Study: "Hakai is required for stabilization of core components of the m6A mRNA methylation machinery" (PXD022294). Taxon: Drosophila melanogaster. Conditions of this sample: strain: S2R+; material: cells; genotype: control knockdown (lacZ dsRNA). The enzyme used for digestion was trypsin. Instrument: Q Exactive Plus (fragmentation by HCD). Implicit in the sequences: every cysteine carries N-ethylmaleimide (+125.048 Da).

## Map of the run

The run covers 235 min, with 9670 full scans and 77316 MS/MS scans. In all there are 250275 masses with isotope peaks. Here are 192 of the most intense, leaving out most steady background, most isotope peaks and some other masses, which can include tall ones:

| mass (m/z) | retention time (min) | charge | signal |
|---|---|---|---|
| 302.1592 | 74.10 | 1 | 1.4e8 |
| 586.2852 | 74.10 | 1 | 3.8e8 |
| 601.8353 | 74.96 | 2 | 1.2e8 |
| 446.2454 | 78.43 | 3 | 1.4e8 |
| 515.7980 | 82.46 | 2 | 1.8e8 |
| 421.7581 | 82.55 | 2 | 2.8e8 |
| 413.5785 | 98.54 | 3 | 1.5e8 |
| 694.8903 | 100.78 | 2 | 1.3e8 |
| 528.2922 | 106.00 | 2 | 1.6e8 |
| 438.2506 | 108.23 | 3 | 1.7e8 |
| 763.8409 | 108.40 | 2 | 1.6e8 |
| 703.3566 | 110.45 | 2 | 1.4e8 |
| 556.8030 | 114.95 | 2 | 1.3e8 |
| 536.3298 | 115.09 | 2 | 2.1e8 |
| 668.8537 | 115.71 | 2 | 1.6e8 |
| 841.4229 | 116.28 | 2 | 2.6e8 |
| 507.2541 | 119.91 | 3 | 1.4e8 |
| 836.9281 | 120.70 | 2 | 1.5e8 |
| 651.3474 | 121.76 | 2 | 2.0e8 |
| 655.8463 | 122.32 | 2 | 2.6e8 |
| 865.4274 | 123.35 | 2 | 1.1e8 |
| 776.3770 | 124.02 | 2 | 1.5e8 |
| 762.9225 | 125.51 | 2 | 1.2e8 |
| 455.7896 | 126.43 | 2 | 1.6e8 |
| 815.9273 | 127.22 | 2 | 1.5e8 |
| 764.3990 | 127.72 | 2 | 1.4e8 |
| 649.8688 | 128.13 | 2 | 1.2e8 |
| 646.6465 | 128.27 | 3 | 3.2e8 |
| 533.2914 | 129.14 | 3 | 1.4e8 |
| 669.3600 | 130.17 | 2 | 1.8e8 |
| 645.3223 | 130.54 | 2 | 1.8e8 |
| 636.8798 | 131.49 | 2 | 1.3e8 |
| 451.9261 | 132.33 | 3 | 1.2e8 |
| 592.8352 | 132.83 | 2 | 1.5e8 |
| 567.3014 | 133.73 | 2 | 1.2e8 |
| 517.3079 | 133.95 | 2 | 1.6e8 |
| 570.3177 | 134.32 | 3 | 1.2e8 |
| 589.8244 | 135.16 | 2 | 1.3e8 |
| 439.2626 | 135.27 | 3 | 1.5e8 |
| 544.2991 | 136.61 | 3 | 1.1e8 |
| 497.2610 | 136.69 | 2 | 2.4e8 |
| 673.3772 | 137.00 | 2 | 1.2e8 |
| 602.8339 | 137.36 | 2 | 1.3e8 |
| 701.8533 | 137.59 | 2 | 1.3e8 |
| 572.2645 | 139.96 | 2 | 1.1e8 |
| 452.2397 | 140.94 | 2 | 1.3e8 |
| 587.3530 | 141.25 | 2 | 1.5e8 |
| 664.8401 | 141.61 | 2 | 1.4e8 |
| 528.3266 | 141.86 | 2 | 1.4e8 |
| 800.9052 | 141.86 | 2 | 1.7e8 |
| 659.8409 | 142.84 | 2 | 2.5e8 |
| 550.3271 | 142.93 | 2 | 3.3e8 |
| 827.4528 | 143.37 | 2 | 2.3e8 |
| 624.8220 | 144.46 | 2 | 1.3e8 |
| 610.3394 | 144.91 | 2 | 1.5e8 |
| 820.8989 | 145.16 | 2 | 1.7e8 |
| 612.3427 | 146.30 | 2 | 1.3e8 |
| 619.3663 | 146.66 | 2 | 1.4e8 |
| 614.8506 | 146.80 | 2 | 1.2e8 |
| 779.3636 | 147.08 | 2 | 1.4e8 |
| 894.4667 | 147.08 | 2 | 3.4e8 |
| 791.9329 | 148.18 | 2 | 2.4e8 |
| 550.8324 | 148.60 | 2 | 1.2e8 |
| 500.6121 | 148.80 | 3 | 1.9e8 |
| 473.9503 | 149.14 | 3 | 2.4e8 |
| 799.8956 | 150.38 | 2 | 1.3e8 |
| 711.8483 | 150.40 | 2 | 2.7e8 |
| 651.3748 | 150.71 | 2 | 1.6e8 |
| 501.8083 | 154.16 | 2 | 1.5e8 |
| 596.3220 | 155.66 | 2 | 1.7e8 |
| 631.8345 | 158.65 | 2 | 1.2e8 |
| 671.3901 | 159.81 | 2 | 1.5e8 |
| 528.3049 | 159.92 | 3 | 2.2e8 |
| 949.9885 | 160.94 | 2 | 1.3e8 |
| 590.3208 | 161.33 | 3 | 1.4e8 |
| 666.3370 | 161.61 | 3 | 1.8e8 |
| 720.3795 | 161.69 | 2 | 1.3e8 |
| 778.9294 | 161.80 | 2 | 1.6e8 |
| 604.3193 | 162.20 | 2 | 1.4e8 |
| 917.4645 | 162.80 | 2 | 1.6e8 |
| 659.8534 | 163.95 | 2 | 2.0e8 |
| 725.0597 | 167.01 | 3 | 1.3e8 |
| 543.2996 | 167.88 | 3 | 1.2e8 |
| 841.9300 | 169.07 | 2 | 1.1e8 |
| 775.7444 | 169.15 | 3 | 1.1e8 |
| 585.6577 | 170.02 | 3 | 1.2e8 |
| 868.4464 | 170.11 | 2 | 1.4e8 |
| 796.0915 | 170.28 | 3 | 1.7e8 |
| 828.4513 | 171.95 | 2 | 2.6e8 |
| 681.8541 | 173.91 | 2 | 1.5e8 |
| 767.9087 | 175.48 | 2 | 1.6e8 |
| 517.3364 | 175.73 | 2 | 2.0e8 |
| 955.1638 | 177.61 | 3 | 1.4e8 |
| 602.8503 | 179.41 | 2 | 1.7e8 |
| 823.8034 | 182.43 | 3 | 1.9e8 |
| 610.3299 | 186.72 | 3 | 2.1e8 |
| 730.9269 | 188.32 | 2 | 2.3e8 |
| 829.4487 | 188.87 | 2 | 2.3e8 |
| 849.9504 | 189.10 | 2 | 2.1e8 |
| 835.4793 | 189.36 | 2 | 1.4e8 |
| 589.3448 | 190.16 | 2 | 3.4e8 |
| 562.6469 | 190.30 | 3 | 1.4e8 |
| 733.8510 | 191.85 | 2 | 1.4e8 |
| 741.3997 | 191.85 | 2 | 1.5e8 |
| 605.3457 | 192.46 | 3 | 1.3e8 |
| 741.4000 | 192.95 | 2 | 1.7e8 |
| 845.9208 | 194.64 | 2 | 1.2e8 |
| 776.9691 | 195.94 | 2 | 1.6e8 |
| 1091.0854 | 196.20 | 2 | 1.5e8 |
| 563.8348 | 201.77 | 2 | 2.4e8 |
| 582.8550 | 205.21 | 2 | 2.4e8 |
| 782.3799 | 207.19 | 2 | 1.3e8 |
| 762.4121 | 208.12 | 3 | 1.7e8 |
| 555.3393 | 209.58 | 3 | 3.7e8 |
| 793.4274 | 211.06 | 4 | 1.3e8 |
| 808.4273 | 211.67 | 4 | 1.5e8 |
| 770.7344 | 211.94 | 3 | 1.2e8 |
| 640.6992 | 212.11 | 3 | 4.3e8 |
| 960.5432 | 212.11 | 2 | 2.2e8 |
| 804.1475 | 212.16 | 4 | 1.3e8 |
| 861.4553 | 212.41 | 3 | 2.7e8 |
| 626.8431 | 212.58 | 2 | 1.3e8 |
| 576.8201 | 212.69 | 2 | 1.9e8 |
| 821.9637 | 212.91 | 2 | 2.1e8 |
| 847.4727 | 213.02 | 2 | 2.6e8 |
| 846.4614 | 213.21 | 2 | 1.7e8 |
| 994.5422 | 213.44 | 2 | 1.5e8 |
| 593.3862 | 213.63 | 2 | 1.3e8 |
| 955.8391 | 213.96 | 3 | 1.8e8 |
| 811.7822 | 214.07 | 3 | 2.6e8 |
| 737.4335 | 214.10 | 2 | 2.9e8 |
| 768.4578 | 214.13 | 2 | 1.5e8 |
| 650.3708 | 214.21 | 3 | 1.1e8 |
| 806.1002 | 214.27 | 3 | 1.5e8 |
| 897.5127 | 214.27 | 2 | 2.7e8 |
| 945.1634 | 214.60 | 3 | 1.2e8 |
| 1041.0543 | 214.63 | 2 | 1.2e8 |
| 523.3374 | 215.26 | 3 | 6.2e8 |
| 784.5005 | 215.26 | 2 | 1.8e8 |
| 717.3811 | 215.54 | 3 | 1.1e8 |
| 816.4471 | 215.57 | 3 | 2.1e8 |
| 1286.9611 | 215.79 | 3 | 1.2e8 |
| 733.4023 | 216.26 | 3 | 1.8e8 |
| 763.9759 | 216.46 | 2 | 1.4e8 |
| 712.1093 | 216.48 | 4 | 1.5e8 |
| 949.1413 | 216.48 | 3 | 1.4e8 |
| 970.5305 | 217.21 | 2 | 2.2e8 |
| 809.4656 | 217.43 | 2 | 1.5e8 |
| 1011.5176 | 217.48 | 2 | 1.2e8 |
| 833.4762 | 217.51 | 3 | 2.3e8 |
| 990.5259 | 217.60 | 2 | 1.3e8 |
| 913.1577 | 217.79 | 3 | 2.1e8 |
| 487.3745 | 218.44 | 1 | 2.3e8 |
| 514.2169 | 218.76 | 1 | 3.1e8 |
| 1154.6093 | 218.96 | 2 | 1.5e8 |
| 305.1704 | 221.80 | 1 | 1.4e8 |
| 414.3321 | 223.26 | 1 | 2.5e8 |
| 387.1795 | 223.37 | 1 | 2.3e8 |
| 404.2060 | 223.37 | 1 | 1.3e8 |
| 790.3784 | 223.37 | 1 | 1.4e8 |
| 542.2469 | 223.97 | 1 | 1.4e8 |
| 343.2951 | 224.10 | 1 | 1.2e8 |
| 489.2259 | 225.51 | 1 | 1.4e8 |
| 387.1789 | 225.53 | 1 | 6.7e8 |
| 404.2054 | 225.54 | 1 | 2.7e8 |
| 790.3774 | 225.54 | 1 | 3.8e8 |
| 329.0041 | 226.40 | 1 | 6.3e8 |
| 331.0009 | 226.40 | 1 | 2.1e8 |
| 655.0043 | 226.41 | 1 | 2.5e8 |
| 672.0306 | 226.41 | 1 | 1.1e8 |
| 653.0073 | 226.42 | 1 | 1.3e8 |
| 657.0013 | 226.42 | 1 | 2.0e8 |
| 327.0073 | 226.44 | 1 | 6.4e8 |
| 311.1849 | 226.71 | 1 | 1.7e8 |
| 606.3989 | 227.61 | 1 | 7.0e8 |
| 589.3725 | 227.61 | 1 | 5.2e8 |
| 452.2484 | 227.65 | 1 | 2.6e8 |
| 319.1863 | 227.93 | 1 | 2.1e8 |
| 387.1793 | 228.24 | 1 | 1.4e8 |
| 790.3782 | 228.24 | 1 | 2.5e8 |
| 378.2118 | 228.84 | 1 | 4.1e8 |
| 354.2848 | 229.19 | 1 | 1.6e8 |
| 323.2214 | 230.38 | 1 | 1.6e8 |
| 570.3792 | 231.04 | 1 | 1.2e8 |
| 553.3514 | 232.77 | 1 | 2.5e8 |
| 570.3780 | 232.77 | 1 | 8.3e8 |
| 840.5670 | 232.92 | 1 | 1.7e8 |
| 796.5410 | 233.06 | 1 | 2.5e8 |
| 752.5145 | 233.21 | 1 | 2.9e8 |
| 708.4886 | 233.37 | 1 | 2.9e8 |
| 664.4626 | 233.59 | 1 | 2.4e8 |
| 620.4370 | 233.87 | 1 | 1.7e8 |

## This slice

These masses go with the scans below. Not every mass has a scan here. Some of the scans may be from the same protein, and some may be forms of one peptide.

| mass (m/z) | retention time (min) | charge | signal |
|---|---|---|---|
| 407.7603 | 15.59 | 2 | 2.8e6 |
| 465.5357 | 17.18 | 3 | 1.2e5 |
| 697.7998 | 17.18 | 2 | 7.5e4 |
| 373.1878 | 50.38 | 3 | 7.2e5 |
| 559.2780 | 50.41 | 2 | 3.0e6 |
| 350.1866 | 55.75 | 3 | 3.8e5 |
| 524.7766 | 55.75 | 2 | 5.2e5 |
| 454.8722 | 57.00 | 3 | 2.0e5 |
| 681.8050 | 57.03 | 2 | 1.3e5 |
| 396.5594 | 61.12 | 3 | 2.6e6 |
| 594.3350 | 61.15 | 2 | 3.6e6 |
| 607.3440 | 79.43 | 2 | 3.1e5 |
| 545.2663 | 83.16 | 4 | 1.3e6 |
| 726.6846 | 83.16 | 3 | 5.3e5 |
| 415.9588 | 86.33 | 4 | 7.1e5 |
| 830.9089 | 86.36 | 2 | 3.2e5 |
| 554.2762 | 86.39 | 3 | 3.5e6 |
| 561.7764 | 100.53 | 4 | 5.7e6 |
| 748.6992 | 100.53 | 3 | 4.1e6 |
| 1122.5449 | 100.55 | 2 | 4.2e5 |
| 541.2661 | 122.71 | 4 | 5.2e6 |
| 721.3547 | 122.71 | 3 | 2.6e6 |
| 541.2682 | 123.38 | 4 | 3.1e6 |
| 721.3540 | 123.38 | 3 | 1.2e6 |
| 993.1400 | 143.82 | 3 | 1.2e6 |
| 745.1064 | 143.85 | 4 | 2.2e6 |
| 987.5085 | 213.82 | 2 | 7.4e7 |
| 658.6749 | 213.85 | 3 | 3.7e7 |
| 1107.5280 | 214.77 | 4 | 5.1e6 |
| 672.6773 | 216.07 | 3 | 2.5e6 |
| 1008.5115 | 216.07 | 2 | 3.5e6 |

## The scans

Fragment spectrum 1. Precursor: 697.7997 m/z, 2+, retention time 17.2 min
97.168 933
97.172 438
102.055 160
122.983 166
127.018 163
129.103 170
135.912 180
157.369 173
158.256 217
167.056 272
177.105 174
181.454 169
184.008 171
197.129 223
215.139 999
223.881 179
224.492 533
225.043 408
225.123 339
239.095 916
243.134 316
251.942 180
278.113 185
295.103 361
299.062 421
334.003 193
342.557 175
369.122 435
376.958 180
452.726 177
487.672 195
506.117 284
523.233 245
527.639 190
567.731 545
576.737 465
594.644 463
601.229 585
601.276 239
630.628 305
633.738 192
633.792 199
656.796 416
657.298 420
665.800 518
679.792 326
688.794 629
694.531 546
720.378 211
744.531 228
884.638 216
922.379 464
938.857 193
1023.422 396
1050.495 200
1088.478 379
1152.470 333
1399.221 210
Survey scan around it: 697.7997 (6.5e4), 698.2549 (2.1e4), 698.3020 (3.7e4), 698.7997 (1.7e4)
Assignments: a2 at 215.139; prec-H2O^2 at 688.794; b9^2 at 567.731; prec-CH4SO^2 at 665.800; y9^2 at 576.737; y7 at 922.379; y8 at 1023.422; b2-H2O at 225.123; y9 at 1152.470; b2 at 243.134; y1-H2O at 129.103; a1 at 102.055
Interpretation: EIETTM[Oxidation]EM[Oxidation]HNK
How sure: probable, 90%
From: Myosin heavy chain, non-muscle (zip, Q99323)

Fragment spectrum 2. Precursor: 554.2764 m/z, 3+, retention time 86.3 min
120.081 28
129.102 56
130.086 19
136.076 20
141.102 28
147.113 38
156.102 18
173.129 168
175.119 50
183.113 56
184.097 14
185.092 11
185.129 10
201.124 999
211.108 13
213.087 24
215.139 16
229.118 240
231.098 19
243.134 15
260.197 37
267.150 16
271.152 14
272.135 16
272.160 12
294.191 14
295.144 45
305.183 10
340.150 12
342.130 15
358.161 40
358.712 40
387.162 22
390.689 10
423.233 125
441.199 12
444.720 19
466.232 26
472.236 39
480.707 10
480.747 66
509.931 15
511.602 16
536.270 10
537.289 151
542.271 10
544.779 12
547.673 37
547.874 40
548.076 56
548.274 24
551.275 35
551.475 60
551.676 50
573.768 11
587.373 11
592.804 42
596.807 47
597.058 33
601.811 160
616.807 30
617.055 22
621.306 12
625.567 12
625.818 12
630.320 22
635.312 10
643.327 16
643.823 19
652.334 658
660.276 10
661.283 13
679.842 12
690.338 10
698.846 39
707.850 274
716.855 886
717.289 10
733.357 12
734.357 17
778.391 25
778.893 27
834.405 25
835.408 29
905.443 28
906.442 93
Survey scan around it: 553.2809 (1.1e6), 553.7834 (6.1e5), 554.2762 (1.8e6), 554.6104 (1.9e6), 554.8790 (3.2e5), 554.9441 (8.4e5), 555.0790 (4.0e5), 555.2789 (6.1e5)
Assignments: a2 at 201.124; y11^2 at 716.855; y10^2 at 652.334; y11-H2O^2 at 707.850; b2 at 229.118; y9^2 at 601.811; y8^2 at 537.289; y6^2 at 423.233; y7^2 at 480.747; y1 at 175.119; y9-H2O^2 at 592.804; b3 at 358.161; y5^2 at 358.712; y7-NH3^2 at 472.236; prec-H2O^3 at 548.274; int ET-H2O at 213.087; y10-NH3^2 at 643.823; int ET at 231.098; int LE-CO at 215.139; y10-H2O^2 at 643.327; int LE at 243.134; y4^2 at 294.191; b2-H2O at 211.108; b4-H2O at 441.199; b3-H2O at 340.150; y4 at 587.373
Interpretation: DLETELDEERKQR
How sure: confident, 99%
From: Myosin heavy chain, non-muscle (zip, Q99323)

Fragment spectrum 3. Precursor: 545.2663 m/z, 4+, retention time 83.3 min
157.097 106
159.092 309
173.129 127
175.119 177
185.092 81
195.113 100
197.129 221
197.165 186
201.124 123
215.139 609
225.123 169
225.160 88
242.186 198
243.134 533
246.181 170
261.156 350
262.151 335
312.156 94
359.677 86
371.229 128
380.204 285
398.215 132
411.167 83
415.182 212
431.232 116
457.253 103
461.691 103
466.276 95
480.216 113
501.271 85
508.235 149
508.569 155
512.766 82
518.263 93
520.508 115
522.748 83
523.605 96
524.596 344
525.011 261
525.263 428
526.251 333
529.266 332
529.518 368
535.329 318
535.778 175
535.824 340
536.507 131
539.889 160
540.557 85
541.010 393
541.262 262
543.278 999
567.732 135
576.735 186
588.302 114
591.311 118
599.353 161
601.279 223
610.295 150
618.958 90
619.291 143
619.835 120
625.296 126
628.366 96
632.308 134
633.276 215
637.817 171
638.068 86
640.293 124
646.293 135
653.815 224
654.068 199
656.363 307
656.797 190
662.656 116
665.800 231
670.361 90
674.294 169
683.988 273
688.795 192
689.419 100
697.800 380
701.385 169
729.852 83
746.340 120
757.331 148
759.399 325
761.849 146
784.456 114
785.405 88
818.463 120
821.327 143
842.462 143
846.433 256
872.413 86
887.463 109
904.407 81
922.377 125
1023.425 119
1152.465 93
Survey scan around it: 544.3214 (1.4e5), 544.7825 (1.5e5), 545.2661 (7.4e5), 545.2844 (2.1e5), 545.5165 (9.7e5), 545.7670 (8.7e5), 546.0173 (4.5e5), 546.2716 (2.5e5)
Against scan 1, this peptide measures about 783.45 Da heavier. Shared peaks include scan 1's y7, y8, y9 and y9^2.
Assignments: b5 at 543.278; b5-H2O at 525.263; prec-NH3^4 at 541.010; y11^2 at 697.800; prec-CH4SO^4 iso1 at 529.518; y2 at 261.156; b5-NH3 at 526.251; prec-CH4SO^4 at 529.266; b6 at 656.363; y3-H2O at 380.204; y17^3 at 683.988; prec-NH3^4 iso1 at 541.262; y11-CH4SO^2 at 665.800; y10-CH4SO^2 at 601.279; y10^2 at 633.276; int LEGD at 415.182; b2 at 242.186; y11-H2O^2 at 688.795; y9^2 at 576.735; y5 at 674.294; y12^3 iso1 at 508.569; y5-CH4SO at 610.295; y12^3 at 508.235; y6-CH4SO at 757.331; y12^2 at 761.849; y6 at 821.327; y16^3 at 646.293; y9-H2O^2 at 567.732; y3 at 398.215; b3 at 371.229; y7 at 922.377; b11-H2O^2 at 619.835; y8 at 1023.425; b7 at 784.456; b8^2 at 457.253; y7^2 at 461.691; a6 at 628.366; y9 at 1152.465; b12-H2O^2 at 670.361; b2-NH3 at 225.160; y15-CH4SO^2 at 872.413; y12-CH4SO^2 at 729.852; y6^2 at 411.167; y15^2 at 904.407
Interpretation: KLEGDLKEIETTM[Oxidation]EM[Oxidation]HNK
How sure: confident, 99%
From: Myosin heavy chain, non-muscle (zip, Q99323)
Likely also present: HM[Oxidation]IPNHWLSPAGEK, charge 3, m/z 544.94; its peaks: y6 at 588.302; y7 at 701.385; b6 at 746.340; y8 at 887.463

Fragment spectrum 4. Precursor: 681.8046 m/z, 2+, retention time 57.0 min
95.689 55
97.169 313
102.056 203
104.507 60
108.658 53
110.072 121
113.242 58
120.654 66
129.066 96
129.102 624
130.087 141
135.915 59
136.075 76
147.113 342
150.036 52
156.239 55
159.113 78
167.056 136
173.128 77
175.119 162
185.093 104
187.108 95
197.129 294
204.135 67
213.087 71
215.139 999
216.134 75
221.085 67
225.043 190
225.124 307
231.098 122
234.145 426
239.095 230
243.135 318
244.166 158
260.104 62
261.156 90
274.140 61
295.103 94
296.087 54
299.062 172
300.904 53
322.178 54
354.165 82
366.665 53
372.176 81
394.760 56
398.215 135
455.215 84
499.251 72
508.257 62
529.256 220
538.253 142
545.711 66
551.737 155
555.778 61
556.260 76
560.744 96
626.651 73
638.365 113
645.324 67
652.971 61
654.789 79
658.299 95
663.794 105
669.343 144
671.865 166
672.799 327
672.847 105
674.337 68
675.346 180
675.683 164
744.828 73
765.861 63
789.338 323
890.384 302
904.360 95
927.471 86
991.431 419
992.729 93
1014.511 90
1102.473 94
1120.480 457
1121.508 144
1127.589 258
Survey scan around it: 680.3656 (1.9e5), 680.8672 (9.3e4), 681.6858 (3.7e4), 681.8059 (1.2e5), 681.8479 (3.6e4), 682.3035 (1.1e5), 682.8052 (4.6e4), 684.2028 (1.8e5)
Against scan 1, the neutral mass is about 31.99 Da lighter. Shared peaks include scan 1's b2. Shifted by that mass, divided by the ion's charge: that scan's b9^2 to 551.737, y7 to 890.384, y8 to 991.431, y9 to 1120.480, y9^2 to 560.744.
Assignments: a2 at 215.139; y1-H2O at 129.102; y9 at 1120.480; y8 at 991.431; y1 at 147.113; prec-H2O^2 at 672.799; y6 at 789.338; b2 at 243.135; b2-H2O at 225.124; y7 at 890.384; y4 at 529.256; a1 at 102.056; b9^2 at 551.737; y1-NH3 at 130.087; y3 at 398.215; int ET at 231.098; Imm-H at 110.072; y9^2 at 560.744; y5 at 658.299; y2 at 261.156; b4-H2O at 455.215; b3-H2O at 354.165; b3 at 372.176; b5-H2O at 556.260; int ET-H2O at 213.087
Interpretation: EIETTMEMHNK
How sure: confident, 99%
From: Myosin heavy chain, non-muscle (zip, Q99323)

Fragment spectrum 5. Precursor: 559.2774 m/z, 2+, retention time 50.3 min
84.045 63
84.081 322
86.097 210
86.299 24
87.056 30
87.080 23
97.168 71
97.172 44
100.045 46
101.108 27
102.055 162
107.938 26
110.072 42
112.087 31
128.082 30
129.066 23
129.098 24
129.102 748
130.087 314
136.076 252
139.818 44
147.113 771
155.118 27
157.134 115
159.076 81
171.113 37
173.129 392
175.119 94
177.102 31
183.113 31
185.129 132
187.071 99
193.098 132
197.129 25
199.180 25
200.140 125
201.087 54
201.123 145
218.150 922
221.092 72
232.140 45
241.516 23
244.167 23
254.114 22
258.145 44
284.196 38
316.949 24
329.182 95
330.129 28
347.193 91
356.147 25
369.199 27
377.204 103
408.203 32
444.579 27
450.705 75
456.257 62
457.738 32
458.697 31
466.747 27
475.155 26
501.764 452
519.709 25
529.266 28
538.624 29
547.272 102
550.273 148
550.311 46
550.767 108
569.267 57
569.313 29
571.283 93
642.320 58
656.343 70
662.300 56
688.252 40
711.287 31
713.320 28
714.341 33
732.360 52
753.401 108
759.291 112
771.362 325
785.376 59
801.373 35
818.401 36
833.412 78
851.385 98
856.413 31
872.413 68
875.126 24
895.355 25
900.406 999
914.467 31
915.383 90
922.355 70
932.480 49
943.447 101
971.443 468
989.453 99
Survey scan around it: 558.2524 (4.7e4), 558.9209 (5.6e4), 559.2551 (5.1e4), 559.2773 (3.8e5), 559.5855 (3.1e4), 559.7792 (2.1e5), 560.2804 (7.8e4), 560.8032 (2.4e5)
Assignments: b8 at 900.406; y2 at 218.150; y1 at 147.113; y1-H2O at 129.102; b9 at 971.443; y9^2 at 501.764; b7 at 771.362; Imm-K-NH3 at 84.081; y1-NH3 at 130.087; Imm-L/I at 86.097; Imm-E at 102.055; prec-H2O^2 at 550.273; y2-NH3 at 201.123; int AL at 185.129; y2-H2O at 200.140; int AL-CO at 157.134; prec-NH3^2 at 550.767; y5 at 547.272; a9 at 943.447; b2 at 187.071; y3-H2O at 329.182; b5 at 571.283; y3 at 347.193; a2 at 159.076; b8^2 at 450.705; a8 at 872.413; Imm-E-H2O at 84.045; b4 at 456.257; b6 at 642.320; y6 at 662.300; int AE at 201.087; y7 at 818.401; y7-NH3 at 801.373; y8-NH3 at 914.467; Imm-R-NH3 at 112.087; int AEE at 330.129; y5-H2O at 529.266; Imm-K at 101.108
Interpretation: DALRDAEEAK
How sure: confident, 99%
From: Myosin heavy chain, non-muscle (zip, Q99323)

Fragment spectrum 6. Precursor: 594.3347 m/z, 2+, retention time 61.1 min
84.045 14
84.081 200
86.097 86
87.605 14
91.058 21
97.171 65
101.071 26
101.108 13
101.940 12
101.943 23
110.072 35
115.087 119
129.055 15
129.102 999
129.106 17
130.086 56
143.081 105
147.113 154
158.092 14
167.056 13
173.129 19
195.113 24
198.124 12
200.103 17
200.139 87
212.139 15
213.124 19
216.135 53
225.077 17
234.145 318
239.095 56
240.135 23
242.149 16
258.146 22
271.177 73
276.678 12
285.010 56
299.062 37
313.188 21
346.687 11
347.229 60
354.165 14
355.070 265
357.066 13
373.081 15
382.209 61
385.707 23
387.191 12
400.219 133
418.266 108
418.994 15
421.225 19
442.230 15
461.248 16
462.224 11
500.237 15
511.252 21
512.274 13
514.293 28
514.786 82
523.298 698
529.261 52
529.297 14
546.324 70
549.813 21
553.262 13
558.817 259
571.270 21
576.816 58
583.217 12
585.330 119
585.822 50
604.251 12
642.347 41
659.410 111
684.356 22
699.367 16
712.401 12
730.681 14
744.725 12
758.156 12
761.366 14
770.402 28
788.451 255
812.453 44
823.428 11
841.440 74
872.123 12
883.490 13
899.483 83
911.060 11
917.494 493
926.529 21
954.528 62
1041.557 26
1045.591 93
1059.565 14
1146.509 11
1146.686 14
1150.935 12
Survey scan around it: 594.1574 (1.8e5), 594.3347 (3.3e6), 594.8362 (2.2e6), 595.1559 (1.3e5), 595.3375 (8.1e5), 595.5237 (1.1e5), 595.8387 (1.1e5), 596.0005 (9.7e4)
Assignments: y1-H2O at 129.102; y9^2 at 523.298; y8 at 917.494; y2 at 234.145; y10^2 at 558.817; y7 at 788.451; Imm-K-NH3 at 84.081; y1 at 147.113; b4 at 400.219; a2 at 115.087; prec-H2O^2 at 585.330; y6 at 659.410; y4 at 418.266; b2 at 143.081; y9 at 1045.591; int AK at 200.139; Imm-L/I at 86.097; y8-H2O at 899.483; y9-NH3^2 at 514.786; b8 at 841.440; b3 at 271.177; y5 at 546.324; b9 at 954.528; b4-H2O at 382.209; y3 at 347.229; y1-NH3 at 130.086; y2-H2O at 216.135; b5 at 529.261; prec-NH3^2 at 585.822; b6 at 642.347; b7 at 770.402; y9-H2O^2 at 514.293; b10 at 1041.557; Imm-Q at 101.071; int KE-H2O at 240.135; b7^2 at 385.707; int KE at 258.146; int LQA at 313.188; y10-H2O^2 at 549.813; a9 at 926.529; b5-H2O at 511.252; b8^2 at 421.225; int QA at 200.103; int LQ at 242.149; int EELQ at 500.237; int ELQA at 442.230; Imm-E-H2O at 84.045; y5-NH3 at 529.297; Imm-K at 101.108; b10-H2O^2 at 512.274; b8-H2O at 823.428
Interpretation: AAKEELQALSK
How sure: confident, 99%
From: Myosin heavy chain, non-muscle (zip, Q99323)

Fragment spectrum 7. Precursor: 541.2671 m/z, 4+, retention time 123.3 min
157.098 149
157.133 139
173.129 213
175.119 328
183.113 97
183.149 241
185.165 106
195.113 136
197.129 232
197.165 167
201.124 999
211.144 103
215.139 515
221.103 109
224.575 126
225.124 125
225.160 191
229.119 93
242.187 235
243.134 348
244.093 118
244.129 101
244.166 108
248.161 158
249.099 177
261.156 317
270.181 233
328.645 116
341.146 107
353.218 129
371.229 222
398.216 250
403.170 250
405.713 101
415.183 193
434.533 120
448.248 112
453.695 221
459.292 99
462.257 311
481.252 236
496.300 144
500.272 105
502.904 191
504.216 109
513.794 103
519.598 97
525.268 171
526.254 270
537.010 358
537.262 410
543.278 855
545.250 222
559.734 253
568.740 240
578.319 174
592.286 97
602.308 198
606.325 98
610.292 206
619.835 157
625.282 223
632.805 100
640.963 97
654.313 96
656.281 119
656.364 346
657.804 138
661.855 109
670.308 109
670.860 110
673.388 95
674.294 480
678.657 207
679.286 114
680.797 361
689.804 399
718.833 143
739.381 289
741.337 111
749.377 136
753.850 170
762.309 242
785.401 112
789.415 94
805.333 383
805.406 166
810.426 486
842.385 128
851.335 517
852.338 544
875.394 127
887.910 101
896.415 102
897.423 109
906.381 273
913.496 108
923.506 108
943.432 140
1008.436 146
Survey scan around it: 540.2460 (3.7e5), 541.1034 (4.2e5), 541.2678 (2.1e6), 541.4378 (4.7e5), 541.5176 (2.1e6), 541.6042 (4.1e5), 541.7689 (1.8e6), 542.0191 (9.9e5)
Against scan 3, the neutral mass is about 16.00 Da lighter. Recurring here: that scan's b2, b3, b5, b6, y2, y3 and y5. Shifted by that mass, divided by the ion's charge: that scan's y6 to 805.333, y6^2 to 403.170, y7 to 906.381, y7^2 to 453.695, y9^2 to 568.740.
Assignments: int DL-CO at 201.124; b5 at 543.278; int LE-CO at 215.139; y5 at 674.294; prec-NH3^4 iso1 at 537.262; y11^2 at 689.804; y6 at 805.333; y11-H2O^2 at 680.797; prec-NH3^4 at 537.010; int LE at 243.134; b6 at 656.364; y2 at 261.156; y7 at 906.381; b5-NH3 at 526.254; y9-H2O^2 at 559.734; y3 at 398.216; y6^2 at 403.170; y9^2 at 568.740; y4-CH4SO at 481.252; b2 at 242.187; y10^2 at 625.282; y4 at 545.250; b3 at 371.229; y7^2 at 453.695; y17^3 at 678.657; y5-CH4SO at 610.292; int LEGD at 415.183; b2-NH3 at 225.160; y12^3 at 502.904; b10^2 at 578.319; b5-H2O at 525.268; y12^2 at 753.850; b11-H2O^2 at 619.835; y8-CH4SO at 943.432; y11-CH4SO^2 at 657.804; b3-H2O at 353.218; y7-CH4SO at 842.385; int LE-H2O at 225.124; y5-H2O at 656.281; y5-H2O^2 at 328.645; b8-H2O^2 at 448.248; y6-CH4SO at 741.337; y8^2 at 504.216; b8 at 913.496; int KEIE at 500.272; b9^2 at 513.794; y15^2 at 896.415; y15-NH3^2 at 887.910; y2-NH3 at 244.129; y16^3 at 640.963; int DL at 229.119
Interpretation: KLEGDLKEIETTMEM[Oxidation]HNK
How sure: confident, 99%
From: Myosin heavy chain, non-muscle (zip, Q99323)

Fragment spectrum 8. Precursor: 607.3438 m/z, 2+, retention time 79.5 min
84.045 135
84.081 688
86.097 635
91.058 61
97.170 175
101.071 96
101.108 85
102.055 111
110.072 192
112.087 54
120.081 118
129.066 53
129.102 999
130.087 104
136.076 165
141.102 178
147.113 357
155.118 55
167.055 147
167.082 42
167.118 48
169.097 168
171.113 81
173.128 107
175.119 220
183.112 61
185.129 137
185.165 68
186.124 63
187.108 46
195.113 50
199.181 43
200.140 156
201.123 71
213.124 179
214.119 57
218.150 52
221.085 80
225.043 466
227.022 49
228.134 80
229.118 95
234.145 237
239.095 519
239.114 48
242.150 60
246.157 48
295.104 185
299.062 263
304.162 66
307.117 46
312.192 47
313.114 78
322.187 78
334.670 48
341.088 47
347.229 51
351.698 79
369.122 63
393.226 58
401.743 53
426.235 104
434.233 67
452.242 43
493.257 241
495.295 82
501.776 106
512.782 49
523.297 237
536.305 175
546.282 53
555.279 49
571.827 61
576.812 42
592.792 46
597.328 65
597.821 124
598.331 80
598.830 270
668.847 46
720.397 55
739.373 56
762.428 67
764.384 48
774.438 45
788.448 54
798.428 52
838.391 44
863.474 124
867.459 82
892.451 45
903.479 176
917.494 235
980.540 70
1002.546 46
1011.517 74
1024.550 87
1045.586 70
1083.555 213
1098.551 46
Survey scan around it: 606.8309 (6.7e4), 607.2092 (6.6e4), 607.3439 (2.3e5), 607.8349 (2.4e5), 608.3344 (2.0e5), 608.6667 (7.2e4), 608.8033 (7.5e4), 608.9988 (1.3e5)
Against scan 6, the neutral mass is about 26.02 Da heavier. Shared peaks include scan 6's y1, y2, y3, y7, y8, y9 and y9^2. Moved by the same mass, divided by the ion's charge: scan 6's b2 to 169.097, b4 to 426.235, b5 to 555.279, b8 to 867.459, b8^2 to 434.233.
Assignments: y1-H2O at 129.102; Imm-K-NH3 at 84.081; Imm-L/I at 86.097; y1 at 147.113; prec-NH3^2 at 598.830; y9^2 at 523.297; y2 at 234.145; y8 at 917.494; a2 at 141.102; b2 at 169.097; Imm-E-H2O at 84.045; Imm-E at 102.055; y1-NH3 at 130.087; b4 at 426.235; Imm-Q at 101.071; Imm-K at 101.108; b8 at 867.459; y9 at 1045.586; b9 at 980.540; b8^2 at 434.233; y7 at 788.448; y3 at 347.229; b5 at 555.279
Interpretation: [Delta:H(2)C(2)]-AAKEELQALSK
How sure: possible, 55%
From: Myosin heavy chain, non-muscle (zip, Q99323), if the peptide is right

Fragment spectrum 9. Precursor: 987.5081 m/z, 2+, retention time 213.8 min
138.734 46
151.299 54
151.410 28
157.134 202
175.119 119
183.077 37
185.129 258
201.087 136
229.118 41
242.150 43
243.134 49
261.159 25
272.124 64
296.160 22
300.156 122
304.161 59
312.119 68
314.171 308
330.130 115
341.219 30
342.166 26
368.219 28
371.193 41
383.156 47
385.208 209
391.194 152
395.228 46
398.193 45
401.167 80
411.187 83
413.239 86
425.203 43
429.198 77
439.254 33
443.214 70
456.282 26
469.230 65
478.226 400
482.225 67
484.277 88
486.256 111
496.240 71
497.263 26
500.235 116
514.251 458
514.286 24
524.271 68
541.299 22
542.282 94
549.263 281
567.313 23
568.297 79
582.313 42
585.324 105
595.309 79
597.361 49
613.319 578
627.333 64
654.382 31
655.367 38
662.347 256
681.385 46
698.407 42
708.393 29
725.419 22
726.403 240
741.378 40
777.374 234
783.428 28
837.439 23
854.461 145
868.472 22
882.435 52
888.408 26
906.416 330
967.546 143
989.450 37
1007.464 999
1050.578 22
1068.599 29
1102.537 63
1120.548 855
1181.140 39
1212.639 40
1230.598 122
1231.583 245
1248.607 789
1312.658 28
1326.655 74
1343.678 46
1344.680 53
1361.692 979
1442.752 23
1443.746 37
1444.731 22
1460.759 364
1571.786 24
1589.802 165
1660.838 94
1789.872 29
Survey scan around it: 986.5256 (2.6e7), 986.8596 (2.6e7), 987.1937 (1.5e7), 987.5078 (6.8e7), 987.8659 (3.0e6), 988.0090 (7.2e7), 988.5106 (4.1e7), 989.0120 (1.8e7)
Assignments: y9 at 1007.464; y12 at 1361.692; y10 at 1120.548; y11 at 1248.607; b6 at 613.319; b5 at 514.251; y4 at 478.226; y13 at 1460.759; y8 at 906.416; b3 at 314.171; y5 at 549.263; b2 at 185.129; y6 at 662.347; y11-NH3 at 1231.583; b7 at 726.403; y7 at 777.374; b4 at 385.208; a2 at 157.134; y14 at 1589.802; y3 at 391.194; b8 at 854.461; b9 at 967.546; int EA at 201.087; int AEV at 300.156; y11-H2O at 1230.598; y1 at 175.119; int EAE at 330.130; a5 at 486.256; a6 at 585.324; y15 at 1660.838; int AEVL at 413.239; b6-H2O at 595.309; int EAEV at 429.198; b5-H2O at 496.240; int LEAE at 443.214; int EAE-H2O at 312.119; y10-H2O at 1102.537; y2 at 304.161; y12-H2O iso1 at 1344.680; int LE at 243.134; y12-H2O at 1343.678; int LQ at 242.150; a7 at 698.407; int EV at 229.118; y13-NH3 at 1443.746; int EA-H2O at 183.077; y9-H2O at 989.450; int VLQ at 341.219; b10 at 1068.599; b7-H2O at 708.393; y16 at 1789.872; b12 at 1312.658; y8-H2O at 888.408; int LQLT at 456.282; y14-H2O at 1571.786; y13-H2O at 1442.752; b8-NH3 at 837.439; b3-H2O at 296.160; b10-H2O at 1050.578
Interpretation: ALEAEVLQLTEDLASSER
How sure: confident, 99%
From: Myosin heavy chain, non-muscle (zip, Q99323)

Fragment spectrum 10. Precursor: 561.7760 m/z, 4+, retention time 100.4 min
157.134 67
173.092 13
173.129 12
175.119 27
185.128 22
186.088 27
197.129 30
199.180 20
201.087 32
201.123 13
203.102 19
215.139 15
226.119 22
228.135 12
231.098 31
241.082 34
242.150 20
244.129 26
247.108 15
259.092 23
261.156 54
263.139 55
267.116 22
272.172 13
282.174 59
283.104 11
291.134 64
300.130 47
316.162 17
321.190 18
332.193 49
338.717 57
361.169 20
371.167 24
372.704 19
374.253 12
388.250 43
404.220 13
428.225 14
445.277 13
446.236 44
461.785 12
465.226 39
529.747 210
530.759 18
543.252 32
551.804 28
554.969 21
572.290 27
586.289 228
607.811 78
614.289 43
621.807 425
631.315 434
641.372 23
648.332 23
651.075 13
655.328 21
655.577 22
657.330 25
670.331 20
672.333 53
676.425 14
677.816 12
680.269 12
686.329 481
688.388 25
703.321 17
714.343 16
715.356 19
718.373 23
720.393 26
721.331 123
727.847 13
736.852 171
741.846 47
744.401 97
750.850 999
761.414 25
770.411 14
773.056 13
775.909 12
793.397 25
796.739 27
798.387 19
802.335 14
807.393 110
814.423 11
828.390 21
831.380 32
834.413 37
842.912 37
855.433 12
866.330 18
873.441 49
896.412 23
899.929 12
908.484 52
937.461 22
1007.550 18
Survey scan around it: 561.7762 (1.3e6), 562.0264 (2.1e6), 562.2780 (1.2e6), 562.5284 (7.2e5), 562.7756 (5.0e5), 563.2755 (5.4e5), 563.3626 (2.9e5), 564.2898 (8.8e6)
Assignments: b13^2 at 750.850; b12^2 at 686.329; y6 at 631.315; b11^2 at 621.807; b10^2 at 586.289; b9^2 at 529.747; b14^2 at 807.393; y7 at 744.401; int LA-CO at 157.134; y2 at 261.156; y3 at 332.193; y8 at 873.441; int ANN at 300.130; b13-H2O^2 at 741.846; y4 at 446.236; y6-NH3 at 614.289; b8^2 at 465.226; b15^2 at 842.912; int EE-H2O at 241.082; y5-NH3 at 543.252; int AE at 201.087; int ET at 231.098; int AN at 186.088; y2-NH3 at 244.129; int ANNA at 371.167; int EE at 259.092; int LA at 185.128; int ET-CO at 203.102; b14-H2O^2 at 798.387; y7^2 at 372.704; y6^2 at 316.162; b4 at 428.225; int AE-CO at 173.092; y8-H2O at 855.433; b12-NH3^2 at 677.816; b16^2 at 899.929; b7 at 814.423
Interpretation: RAAETERDELAEEIANNANK
How sure: confident, 99%
From: Myosin heavy chain, non-muscle (zip, Q99323)

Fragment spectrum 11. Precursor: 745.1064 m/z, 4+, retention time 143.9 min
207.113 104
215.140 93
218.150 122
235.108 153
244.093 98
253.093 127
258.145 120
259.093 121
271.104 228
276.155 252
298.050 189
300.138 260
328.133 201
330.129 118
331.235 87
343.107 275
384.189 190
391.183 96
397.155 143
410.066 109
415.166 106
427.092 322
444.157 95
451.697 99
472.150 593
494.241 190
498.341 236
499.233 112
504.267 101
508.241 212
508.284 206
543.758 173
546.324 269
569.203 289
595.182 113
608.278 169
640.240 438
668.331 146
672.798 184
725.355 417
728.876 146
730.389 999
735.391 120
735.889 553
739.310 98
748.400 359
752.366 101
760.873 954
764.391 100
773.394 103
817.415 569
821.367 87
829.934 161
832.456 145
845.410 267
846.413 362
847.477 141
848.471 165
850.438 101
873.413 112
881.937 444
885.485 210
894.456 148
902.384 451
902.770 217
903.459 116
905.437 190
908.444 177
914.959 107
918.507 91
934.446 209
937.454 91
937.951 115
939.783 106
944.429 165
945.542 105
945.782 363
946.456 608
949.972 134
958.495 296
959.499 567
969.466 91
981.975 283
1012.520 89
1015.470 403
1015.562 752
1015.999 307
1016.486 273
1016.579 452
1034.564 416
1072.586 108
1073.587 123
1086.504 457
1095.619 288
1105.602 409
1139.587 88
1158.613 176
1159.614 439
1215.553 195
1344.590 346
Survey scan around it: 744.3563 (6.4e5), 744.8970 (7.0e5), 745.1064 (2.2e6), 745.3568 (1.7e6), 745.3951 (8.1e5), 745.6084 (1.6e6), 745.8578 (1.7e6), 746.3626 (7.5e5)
Assignments: y14^2 at 760.873; y17^2 at 946.456; y15^2 at 817.415; b10 at 1086.504; b8 at 902.384; y16^2 at 881.937; y13^2 at 725.355; b9 at 1015.470; y25^3 at 945.782; b12 at 1344.590; y18^2 at 981.975; y2 at 276.155; y24^3 at 902.770; b9^2 at 508.241; b11 at 1215.553; b12^2 at 672.798; y8 at 908.444; b10^2 at 543.758; b11^2 at 608.278; b26^3 at 944.429; y12^2 at 668.331; y14-CH4SO^2 at 728.876; y18-CH4SO^2 at 949.972; y2-H2O at 258.145; int AEE at 330.129; y17-NH3^2 at 937.951; b9-H2O^2 at 499.233; y16-NH3^2 at 873.413; y4 at 504.267; y14-NH3^2 at 752.366; y6 at 764.391; b8^2 at 451.697; y3 at 391.183; y26^3 at 969.466; y17-H2O^2 at 937.454
Interpretation: AAETERDELAEEIANNANKGSLM[Oxidation]IDEK
How sure: confident, 99%
From: Myosin heavy chain, non-muscle (zip, Q99323)

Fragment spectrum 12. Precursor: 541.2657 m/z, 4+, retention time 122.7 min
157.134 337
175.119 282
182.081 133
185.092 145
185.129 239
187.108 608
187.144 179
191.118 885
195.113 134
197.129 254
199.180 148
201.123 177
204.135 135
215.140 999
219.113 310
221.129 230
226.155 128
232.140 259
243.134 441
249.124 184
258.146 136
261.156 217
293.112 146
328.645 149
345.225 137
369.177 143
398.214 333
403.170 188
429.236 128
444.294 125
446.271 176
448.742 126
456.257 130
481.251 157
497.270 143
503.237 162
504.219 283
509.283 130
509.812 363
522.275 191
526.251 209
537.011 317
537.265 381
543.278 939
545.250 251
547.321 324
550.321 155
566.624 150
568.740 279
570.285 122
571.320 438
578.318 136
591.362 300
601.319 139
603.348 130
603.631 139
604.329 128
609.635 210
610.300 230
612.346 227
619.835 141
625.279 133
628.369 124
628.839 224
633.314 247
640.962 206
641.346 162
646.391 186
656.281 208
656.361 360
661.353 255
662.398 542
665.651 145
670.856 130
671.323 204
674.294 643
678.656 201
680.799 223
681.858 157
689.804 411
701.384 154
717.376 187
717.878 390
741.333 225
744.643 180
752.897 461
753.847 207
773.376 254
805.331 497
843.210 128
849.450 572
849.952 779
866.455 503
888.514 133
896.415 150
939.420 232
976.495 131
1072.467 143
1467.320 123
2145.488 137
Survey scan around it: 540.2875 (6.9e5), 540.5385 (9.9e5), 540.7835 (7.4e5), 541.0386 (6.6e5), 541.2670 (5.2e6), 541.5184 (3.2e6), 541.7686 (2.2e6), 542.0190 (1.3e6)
The same precursor as scan 7. The peaks in common include scan 7's y8^2, y9^2, y10^2, y11^2, y12^2, y15^2, y16^3 and y17^3.
Assignments: b5 at 543.278; y5 at 674.294; y6 at 805.331; y11^2 at 689.804; prec-NH3^4 iso1 at 537.265; b6 at 656.361; y3 at 398.214; prec-NH3^4 at 537.011; y8^2 at 504.219; y9^2 at 568.740; y4 at 545.250; y6-CH4SO at 741.333; b11^2 at 628.839; y11-H2O^2 at 680.799; y2 at 261.156; b5-NH3 at 526.251; y5-H2O at 656.281; y12^2 at 753.847; y16^3 at 640.962; y17^3 at 678.656; y6^2 at 403.170; y4-CH4SO at 481.251; y15^2 at 896.415; y5-H2O^2 at 328.645; y9-CH4SO at 1072.467; b11-H2O^2 at 619.835; b10^2 at 578.318; y10^2 at 625.279; b12-NH3^2 at 670.856; b8-NH3^2 at 448.742; a6 at 628.369
Interpretation: KLEGDLKEIETTMEM[Oxidation]HNK
How sure: confident, 99%
From: Myosin heavy chain, non-muscle (zip, Q99323)

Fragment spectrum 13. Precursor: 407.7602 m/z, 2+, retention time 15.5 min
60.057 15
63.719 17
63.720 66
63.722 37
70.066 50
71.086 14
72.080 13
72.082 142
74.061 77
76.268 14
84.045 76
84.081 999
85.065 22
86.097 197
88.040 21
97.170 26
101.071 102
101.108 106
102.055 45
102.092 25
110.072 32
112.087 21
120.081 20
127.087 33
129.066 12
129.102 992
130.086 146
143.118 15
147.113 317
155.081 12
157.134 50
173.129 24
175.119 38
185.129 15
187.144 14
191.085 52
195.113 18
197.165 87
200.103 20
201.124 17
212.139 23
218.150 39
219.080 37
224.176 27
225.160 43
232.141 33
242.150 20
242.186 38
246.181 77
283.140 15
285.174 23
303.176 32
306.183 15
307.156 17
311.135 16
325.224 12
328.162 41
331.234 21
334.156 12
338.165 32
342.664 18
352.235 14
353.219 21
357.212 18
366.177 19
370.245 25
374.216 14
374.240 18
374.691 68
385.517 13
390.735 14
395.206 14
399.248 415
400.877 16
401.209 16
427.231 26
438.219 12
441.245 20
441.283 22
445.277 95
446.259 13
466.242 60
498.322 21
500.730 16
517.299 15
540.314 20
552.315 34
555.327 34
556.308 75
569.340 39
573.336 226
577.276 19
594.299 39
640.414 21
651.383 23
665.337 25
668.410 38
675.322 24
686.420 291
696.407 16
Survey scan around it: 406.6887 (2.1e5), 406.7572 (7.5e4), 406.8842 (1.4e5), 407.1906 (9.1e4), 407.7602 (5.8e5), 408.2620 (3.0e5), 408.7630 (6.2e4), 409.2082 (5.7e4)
Assignments: Imm-K-NH3 at 84.081; y1-H2O at 129.102; prec-NH3^2 at 399.248; y1 at 147.113; y6 at 686.420; y5 at 573.336; Imm-L/I at 86.097; y1-NH3 at 130.086; Imm-V at 72.082; a1 at 101.108; Imm-Q at 101.071; y4 at 445.277; y2 at 246.181; Imm-Q-NH3 at 84.045; y5-NH3 at 556.308; b2-NH3 at 225.160; int QAQ at 328.162; b5 at 569.340; b2 at 242.186; b6 at 668.410; b5-NH3 at 552.315; b2-H2O at 224.176; int QAQV at 427.231; b3 at 370.245; b6-NH3 at 651.383; b4-H2O^2 at 212.139; b5^2 at 285.174; b4 at 441.283; b3-NH3 at 353.219; a6 at 640.414; int LQAQ at 441.245; y3-NH3 at 357.212; y3 at 374.240; b3-H2O at 352.235
Interpretation: KLQAQVK
How sure: confident, 99%
From: Myosin heavy chain, non-muscle (zip, Q99323)

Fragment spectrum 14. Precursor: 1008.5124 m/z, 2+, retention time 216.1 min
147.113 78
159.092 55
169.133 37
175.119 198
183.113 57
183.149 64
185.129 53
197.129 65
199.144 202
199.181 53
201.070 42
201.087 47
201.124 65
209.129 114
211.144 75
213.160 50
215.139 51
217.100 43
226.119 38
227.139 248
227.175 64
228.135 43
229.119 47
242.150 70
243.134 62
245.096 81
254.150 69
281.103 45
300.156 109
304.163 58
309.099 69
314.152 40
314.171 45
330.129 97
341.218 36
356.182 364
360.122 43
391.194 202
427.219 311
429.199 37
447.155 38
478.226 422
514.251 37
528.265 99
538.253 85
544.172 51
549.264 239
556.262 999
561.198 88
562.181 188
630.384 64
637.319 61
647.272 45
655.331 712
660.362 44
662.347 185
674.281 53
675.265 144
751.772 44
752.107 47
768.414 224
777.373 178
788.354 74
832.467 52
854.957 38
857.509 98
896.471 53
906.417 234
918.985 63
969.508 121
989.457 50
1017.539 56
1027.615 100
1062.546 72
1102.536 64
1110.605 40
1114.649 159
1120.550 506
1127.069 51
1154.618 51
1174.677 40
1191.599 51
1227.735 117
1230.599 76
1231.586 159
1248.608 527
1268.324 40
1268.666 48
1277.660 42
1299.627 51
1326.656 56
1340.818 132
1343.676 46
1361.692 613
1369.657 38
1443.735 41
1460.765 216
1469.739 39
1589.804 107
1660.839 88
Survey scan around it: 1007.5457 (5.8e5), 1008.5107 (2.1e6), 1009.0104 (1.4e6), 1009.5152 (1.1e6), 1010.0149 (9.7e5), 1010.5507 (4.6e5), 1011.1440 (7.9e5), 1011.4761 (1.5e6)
Relative to scan 9, this peptide measures about 42.01 Da heavier. Shared peaks include scan 9's y7, y8, y10, y11, y12, y13, y14 and y15. Shifted by that mass: that scan's b2 to 227.139, b3 to 356.182, b4 to 427.219, b5 to 556.262, b6 to 655.331.
Assignments: b5 at 556.262; b6 at 655.331; y12 at 1361.692; y11 at 1248.608; y10 at 1120.550; y4 at 478.226; b3 at 356.182; b4 at 427.219; b2 at 227.139; y5 at 549.264; y8 at 906.417; b7 at 768.414; y13 at 1460.765; y3 at 391.194; a2 at 199.144; y1 at 175.119; y6 at 662.347; y7 at 777.373; y11-NH3 at 1231.586; b2-H2O at 209.129; int AEV at 300.156; y14 at 1589.804; a5 at 528.265; int EAE at 330.129; y15 at 1660.839; b5-H2O at 538.253; y11-H2O at 1230.599; int LQ at 242.150; int LT-H2O at 197.129; int EV-CO at 201.124; y10-H2O at 1102.536; int LE at 243.134; b6-H2O at 637.319; y2 at 304.163; int LA at 185.129; b8 at 896.471; int LT at 215.139; y9-H2O at 989.457; int VL at 213.160; int EV at 229.119; int EA at 201.087; y12-H2O at 1343.676; int LEA at 314.171; y13-NH3 at 1443.735; b10 at 1110.605; int EAEV at 429.199; int VLQ at 341.218
Interpretation: [Acetyl]-ALEAEVLQLTEDLASSER
How sure: probable, 85%
From: Myosin heavy chain, non-muscle (zip, Q99323)

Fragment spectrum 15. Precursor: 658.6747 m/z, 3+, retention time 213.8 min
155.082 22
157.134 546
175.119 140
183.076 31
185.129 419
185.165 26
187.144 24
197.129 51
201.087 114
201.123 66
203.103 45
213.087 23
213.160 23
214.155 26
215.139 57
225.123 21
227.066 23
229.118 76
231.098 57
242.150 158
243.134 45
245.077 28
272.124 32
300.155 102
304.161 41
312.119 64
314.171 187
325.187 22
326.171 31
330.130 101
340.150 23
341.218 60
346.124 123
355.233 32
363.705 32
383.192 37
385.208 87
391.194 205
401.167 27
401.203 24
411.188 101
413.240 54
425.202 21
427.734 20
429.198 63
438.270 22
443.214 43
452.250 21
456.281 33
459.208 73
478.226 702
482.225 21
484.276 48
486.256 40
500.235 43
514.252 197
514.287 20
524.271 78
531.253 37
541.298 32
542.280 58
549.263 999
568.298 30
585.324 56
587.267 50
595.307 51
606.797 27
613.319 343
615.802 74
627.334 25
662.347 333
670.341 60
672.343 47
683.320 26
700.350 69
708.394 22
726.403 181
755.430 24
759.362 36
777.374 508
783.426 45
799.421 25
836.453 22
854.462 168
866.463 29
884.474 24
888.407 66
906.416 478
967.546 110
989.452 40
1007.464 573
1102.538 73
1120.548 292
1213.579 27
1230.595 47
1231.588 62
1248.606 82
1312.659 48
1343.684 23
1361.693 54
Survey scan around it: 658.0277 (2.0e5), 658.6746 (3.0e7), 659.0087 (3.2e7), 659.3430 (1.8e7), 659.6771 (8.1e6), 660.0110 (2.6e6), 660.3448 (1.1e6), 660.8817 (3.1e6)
The same neutral mass as scan 9, at another charge and at about the same time. Recurring here: scan 9's y5, y6, y7, y8, y9, y10, y11 and y12.
Assignments: y5 at 549.263; y4 at 478.226; y9 at 1007.464; a2 at 157.134; y7 at 777.374; y8 at 906.416; b2 at 185.129; b6 at 613.319; y6 at 662.347; y10 at 1120.548; y3 at 391.194; b5 at 514.252; b3 at 314.171; b7 at 726.403; b8 at 854.462; int LQ at 242.150; y1 at 175.119; int TED at 346.124; int EA at 201.087; b9 at 967.546; int AEV at 300.155; int EAE at 330.130; b4 at 385.208; y11 at 1248.606; int EV at 229.118; y11-H2O^2 at 615.802; int LTED at 459.208; y10-H2O at 1102.538; int EV-CO at 201.123; y8-H2O at 888.407; int EAE-H2O at 312.119; int EAEV at 429.198; y11-NH3 at 1231.588; int VLQ at 341.218; int LT at 215.139; int TE at 231.098; a6 at 585.324; int AEVL at 413.240; y12 at 1361.693; int LT-H2O at 197.129; b6-H2O at 595.307; b12 at 1312.659; y12-H2O^2 at 672.343; y11-H2O at 1230.595; int LE at 243.134; int TE-CO at 203.103; int LEAE at 443.214; y2 at 304.161; y9-H2O at 989.452; a5 at 486.256; y5-H2O at 531.253; y7-H2O at 759.362; int LQLT at 456.281; int LQL at 355.233; int EA-H2O at 183.076; int ED at 245.077; int LQ-CO at 214.155; int VL-CO at 185.165; int LT-CO at 187.144; int TE-H2O at 213.087; int ED-H2O at 227.066; y12-H2O at 1343.684; int VL at 213.160; b7-H2O at 708.394; b8-H2O at 836.453; int LE-H2O at 225.123
Interpretation: ALEAEVLQLTEDLASSER
How sure: confident, 99%
From: Myosin heavy chain, non-muscle (zip, Q99323)

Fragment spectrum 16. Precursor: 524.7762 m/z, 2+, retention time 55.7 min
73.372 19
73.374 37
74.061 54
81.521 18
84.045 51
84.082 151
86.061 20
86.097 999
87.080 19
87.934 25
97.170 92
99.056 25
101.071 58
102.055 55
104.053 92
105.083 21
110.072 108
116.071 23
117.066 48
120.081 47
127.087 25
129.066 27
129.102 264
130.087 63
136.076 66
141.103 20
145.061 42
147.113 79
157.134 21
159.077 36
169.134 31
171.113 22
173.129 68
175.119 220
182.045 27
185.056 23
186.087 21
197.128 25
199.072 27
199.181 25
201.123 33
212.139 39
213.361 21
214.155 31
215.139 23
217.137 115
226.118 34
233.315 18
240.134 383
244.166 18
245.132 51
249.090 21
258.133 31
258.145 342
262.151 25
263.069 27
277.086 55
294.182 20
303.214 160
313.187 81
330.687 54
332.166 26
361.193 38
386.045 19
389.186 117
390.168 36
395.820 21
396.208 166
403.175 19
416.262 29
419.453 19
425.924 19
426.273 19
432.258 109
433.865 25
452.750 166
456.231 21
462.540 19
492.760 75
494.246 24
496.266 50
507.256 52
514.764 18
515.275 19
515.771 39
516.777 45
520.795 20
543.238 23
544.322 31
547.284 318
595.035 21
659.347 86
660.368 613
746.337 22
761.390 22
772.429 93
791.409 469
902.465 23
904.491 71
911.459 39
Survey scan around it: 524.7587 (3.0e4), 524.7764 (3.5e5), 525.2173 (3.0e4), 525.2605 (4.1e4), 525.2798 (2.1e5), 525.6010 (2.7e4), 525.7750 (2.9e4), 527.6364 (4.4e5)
Assignments: Imm-L/I at 86.097; y5 at 660.368; y6 at 791.409; b3-H2O at 240.134; b3 at 258.145; y4 at 547.284; y1 at 175.119; y6^2 at 396.208; y7^2 at 452.750; y2 at 303.214; Imm-K-NH3 at 84.082; b4 at 389.186; int LM-CO at 217.137; y3 at 432.258; Imm-M at 104.053; y7 at 904.491; int SL-CO at 173.129; Imm-E at 102.055; y5^2 at 330.687; int LM at 245.132; Imm-E-H2O at 84.045; y8^2 at 496.266; a2 at 117.066; b2 at 145.061; prec-H2O^2 at 515.771; a4 at 361.193; int SL at 201.123; int SLM at 332.166; b7 at 746.337
Interpretation: GSLMIDEKR
How sure: confident, 99%
From: Myosin heavy chain, non-muscle (zip, Q99323)
Likely also present: M[Oxidation]EIDQQLR, charge 2, m/z 524.76; its peaks: b2 at 277.086; b3 at 390.168; y3 at 416.262; y4 at 544.322; y5 at 659.347; y6 at 772.429

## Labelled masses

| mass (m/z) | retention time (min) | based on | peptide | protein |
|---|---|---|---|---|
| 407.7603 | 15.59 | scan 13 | KLQAQVK | zip |
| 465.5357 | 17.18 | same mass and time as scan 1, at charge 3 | EIETTM[Oxidation]EM[Oxidation]HNK | zip |
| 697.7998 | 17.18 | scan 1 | EIETTM[Oxidation]EM[Oxidation]HNK | zip |
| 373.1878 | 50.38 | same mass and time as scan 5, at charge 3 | DALRDAEEAK | zip |
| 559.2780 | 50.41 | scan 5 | DALRDAEEAK | zip |
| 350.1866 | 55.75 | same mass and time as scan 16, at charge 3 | GSLMIDEKR | zip |
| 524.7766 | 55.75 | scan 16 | GSLMIDEKR | zip |
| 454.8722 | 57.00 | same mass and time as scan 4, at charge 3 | EIETTMEMHNK | zip |
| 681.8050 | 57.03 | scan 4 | EIETTMEMHNK | zip |
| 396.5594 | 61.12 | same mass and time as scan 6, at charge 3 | AAKEELQALSK | zip |
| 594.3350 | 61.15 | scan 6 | AAKEELQALSK | zip |
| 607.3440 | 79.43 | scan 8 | [Delta:H(2)C(2)]-AAKEELQALSK (uncertain) | zip, if the peptide is right |
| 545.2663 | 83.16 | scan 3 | KLEGDLKEIETTM[Oxidation]EM[Oxidation]HNK | zip |
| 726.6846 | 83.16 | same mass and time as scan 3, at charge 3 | KLEGDLKEIETTM[Oxidation]EM[Oxidation]HNK | zip |
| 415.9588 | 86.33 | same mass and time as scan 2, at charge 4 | DLETELDEERKQR | zip |
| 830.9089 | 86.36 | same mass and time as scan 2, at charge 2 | DLETELDEERKQR | zip |
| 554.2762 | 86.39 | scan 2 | DLETELDEERKQR | zip |
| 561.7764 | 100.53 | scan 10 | RAAETERDELAEEIANNANK | zip |
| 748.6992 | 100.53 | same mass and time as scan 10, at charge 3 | RAAETERDELAEEIANNANK | zip |
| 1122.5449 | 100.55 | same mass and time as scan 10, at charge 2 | RAAETERDELAEEIANNANK | zip |
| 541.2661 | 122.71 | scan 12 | KLEGDLKEIETTMEM[Oxidation]HNK | zip |
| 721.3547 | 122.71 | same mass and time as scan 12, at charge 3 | KLEGDLKEIETTMEM[Oxidation]HNK | zip |
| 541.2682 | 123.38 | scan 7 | KLEGDLKEIETTMEM[Oxidation]HNK | zip |
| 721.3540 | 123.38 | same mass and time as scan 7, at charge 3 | KLEGDLKEIETTMEM[Oxidation]HNK | zip |
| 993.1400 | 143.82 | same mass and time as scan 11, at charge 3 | AAETERDELAEEIANNANKGSLM[Oxidation]IDEK | zip |
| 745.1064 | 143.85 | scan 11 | AAETERDELAEEIANNANKGSLM[Oxidation]IDEK | zip |
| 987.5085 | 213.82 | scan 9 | ALEAEVLQLTEDLASSER | zip |
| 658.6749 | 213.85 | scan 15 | ALEAEVLQLTEDLASSER | zip |
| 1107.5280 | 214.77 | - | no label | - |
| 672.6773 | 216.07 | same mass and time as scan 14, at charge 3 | [Acetyl]-ALEAEVLQLTEDLASSER | zip |
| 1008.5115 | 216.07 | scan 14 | [Acetyl]-ALEAEVLQLTEDLASSER | zip |

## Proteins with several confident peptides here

- Scans 1, 2, 3, 4, 5, 6, 7, 9, 10, 11, 12, 13, 14, 15 and 16: 10 peptides of Myosin heavy chain, non-muscle (zip, Q99323). These scans cover residues 1684-1696, 1705-1722, 1733-1760, 1768-1785 and 1788-1816 of its 2057 residues. Scan 8 may belong here too.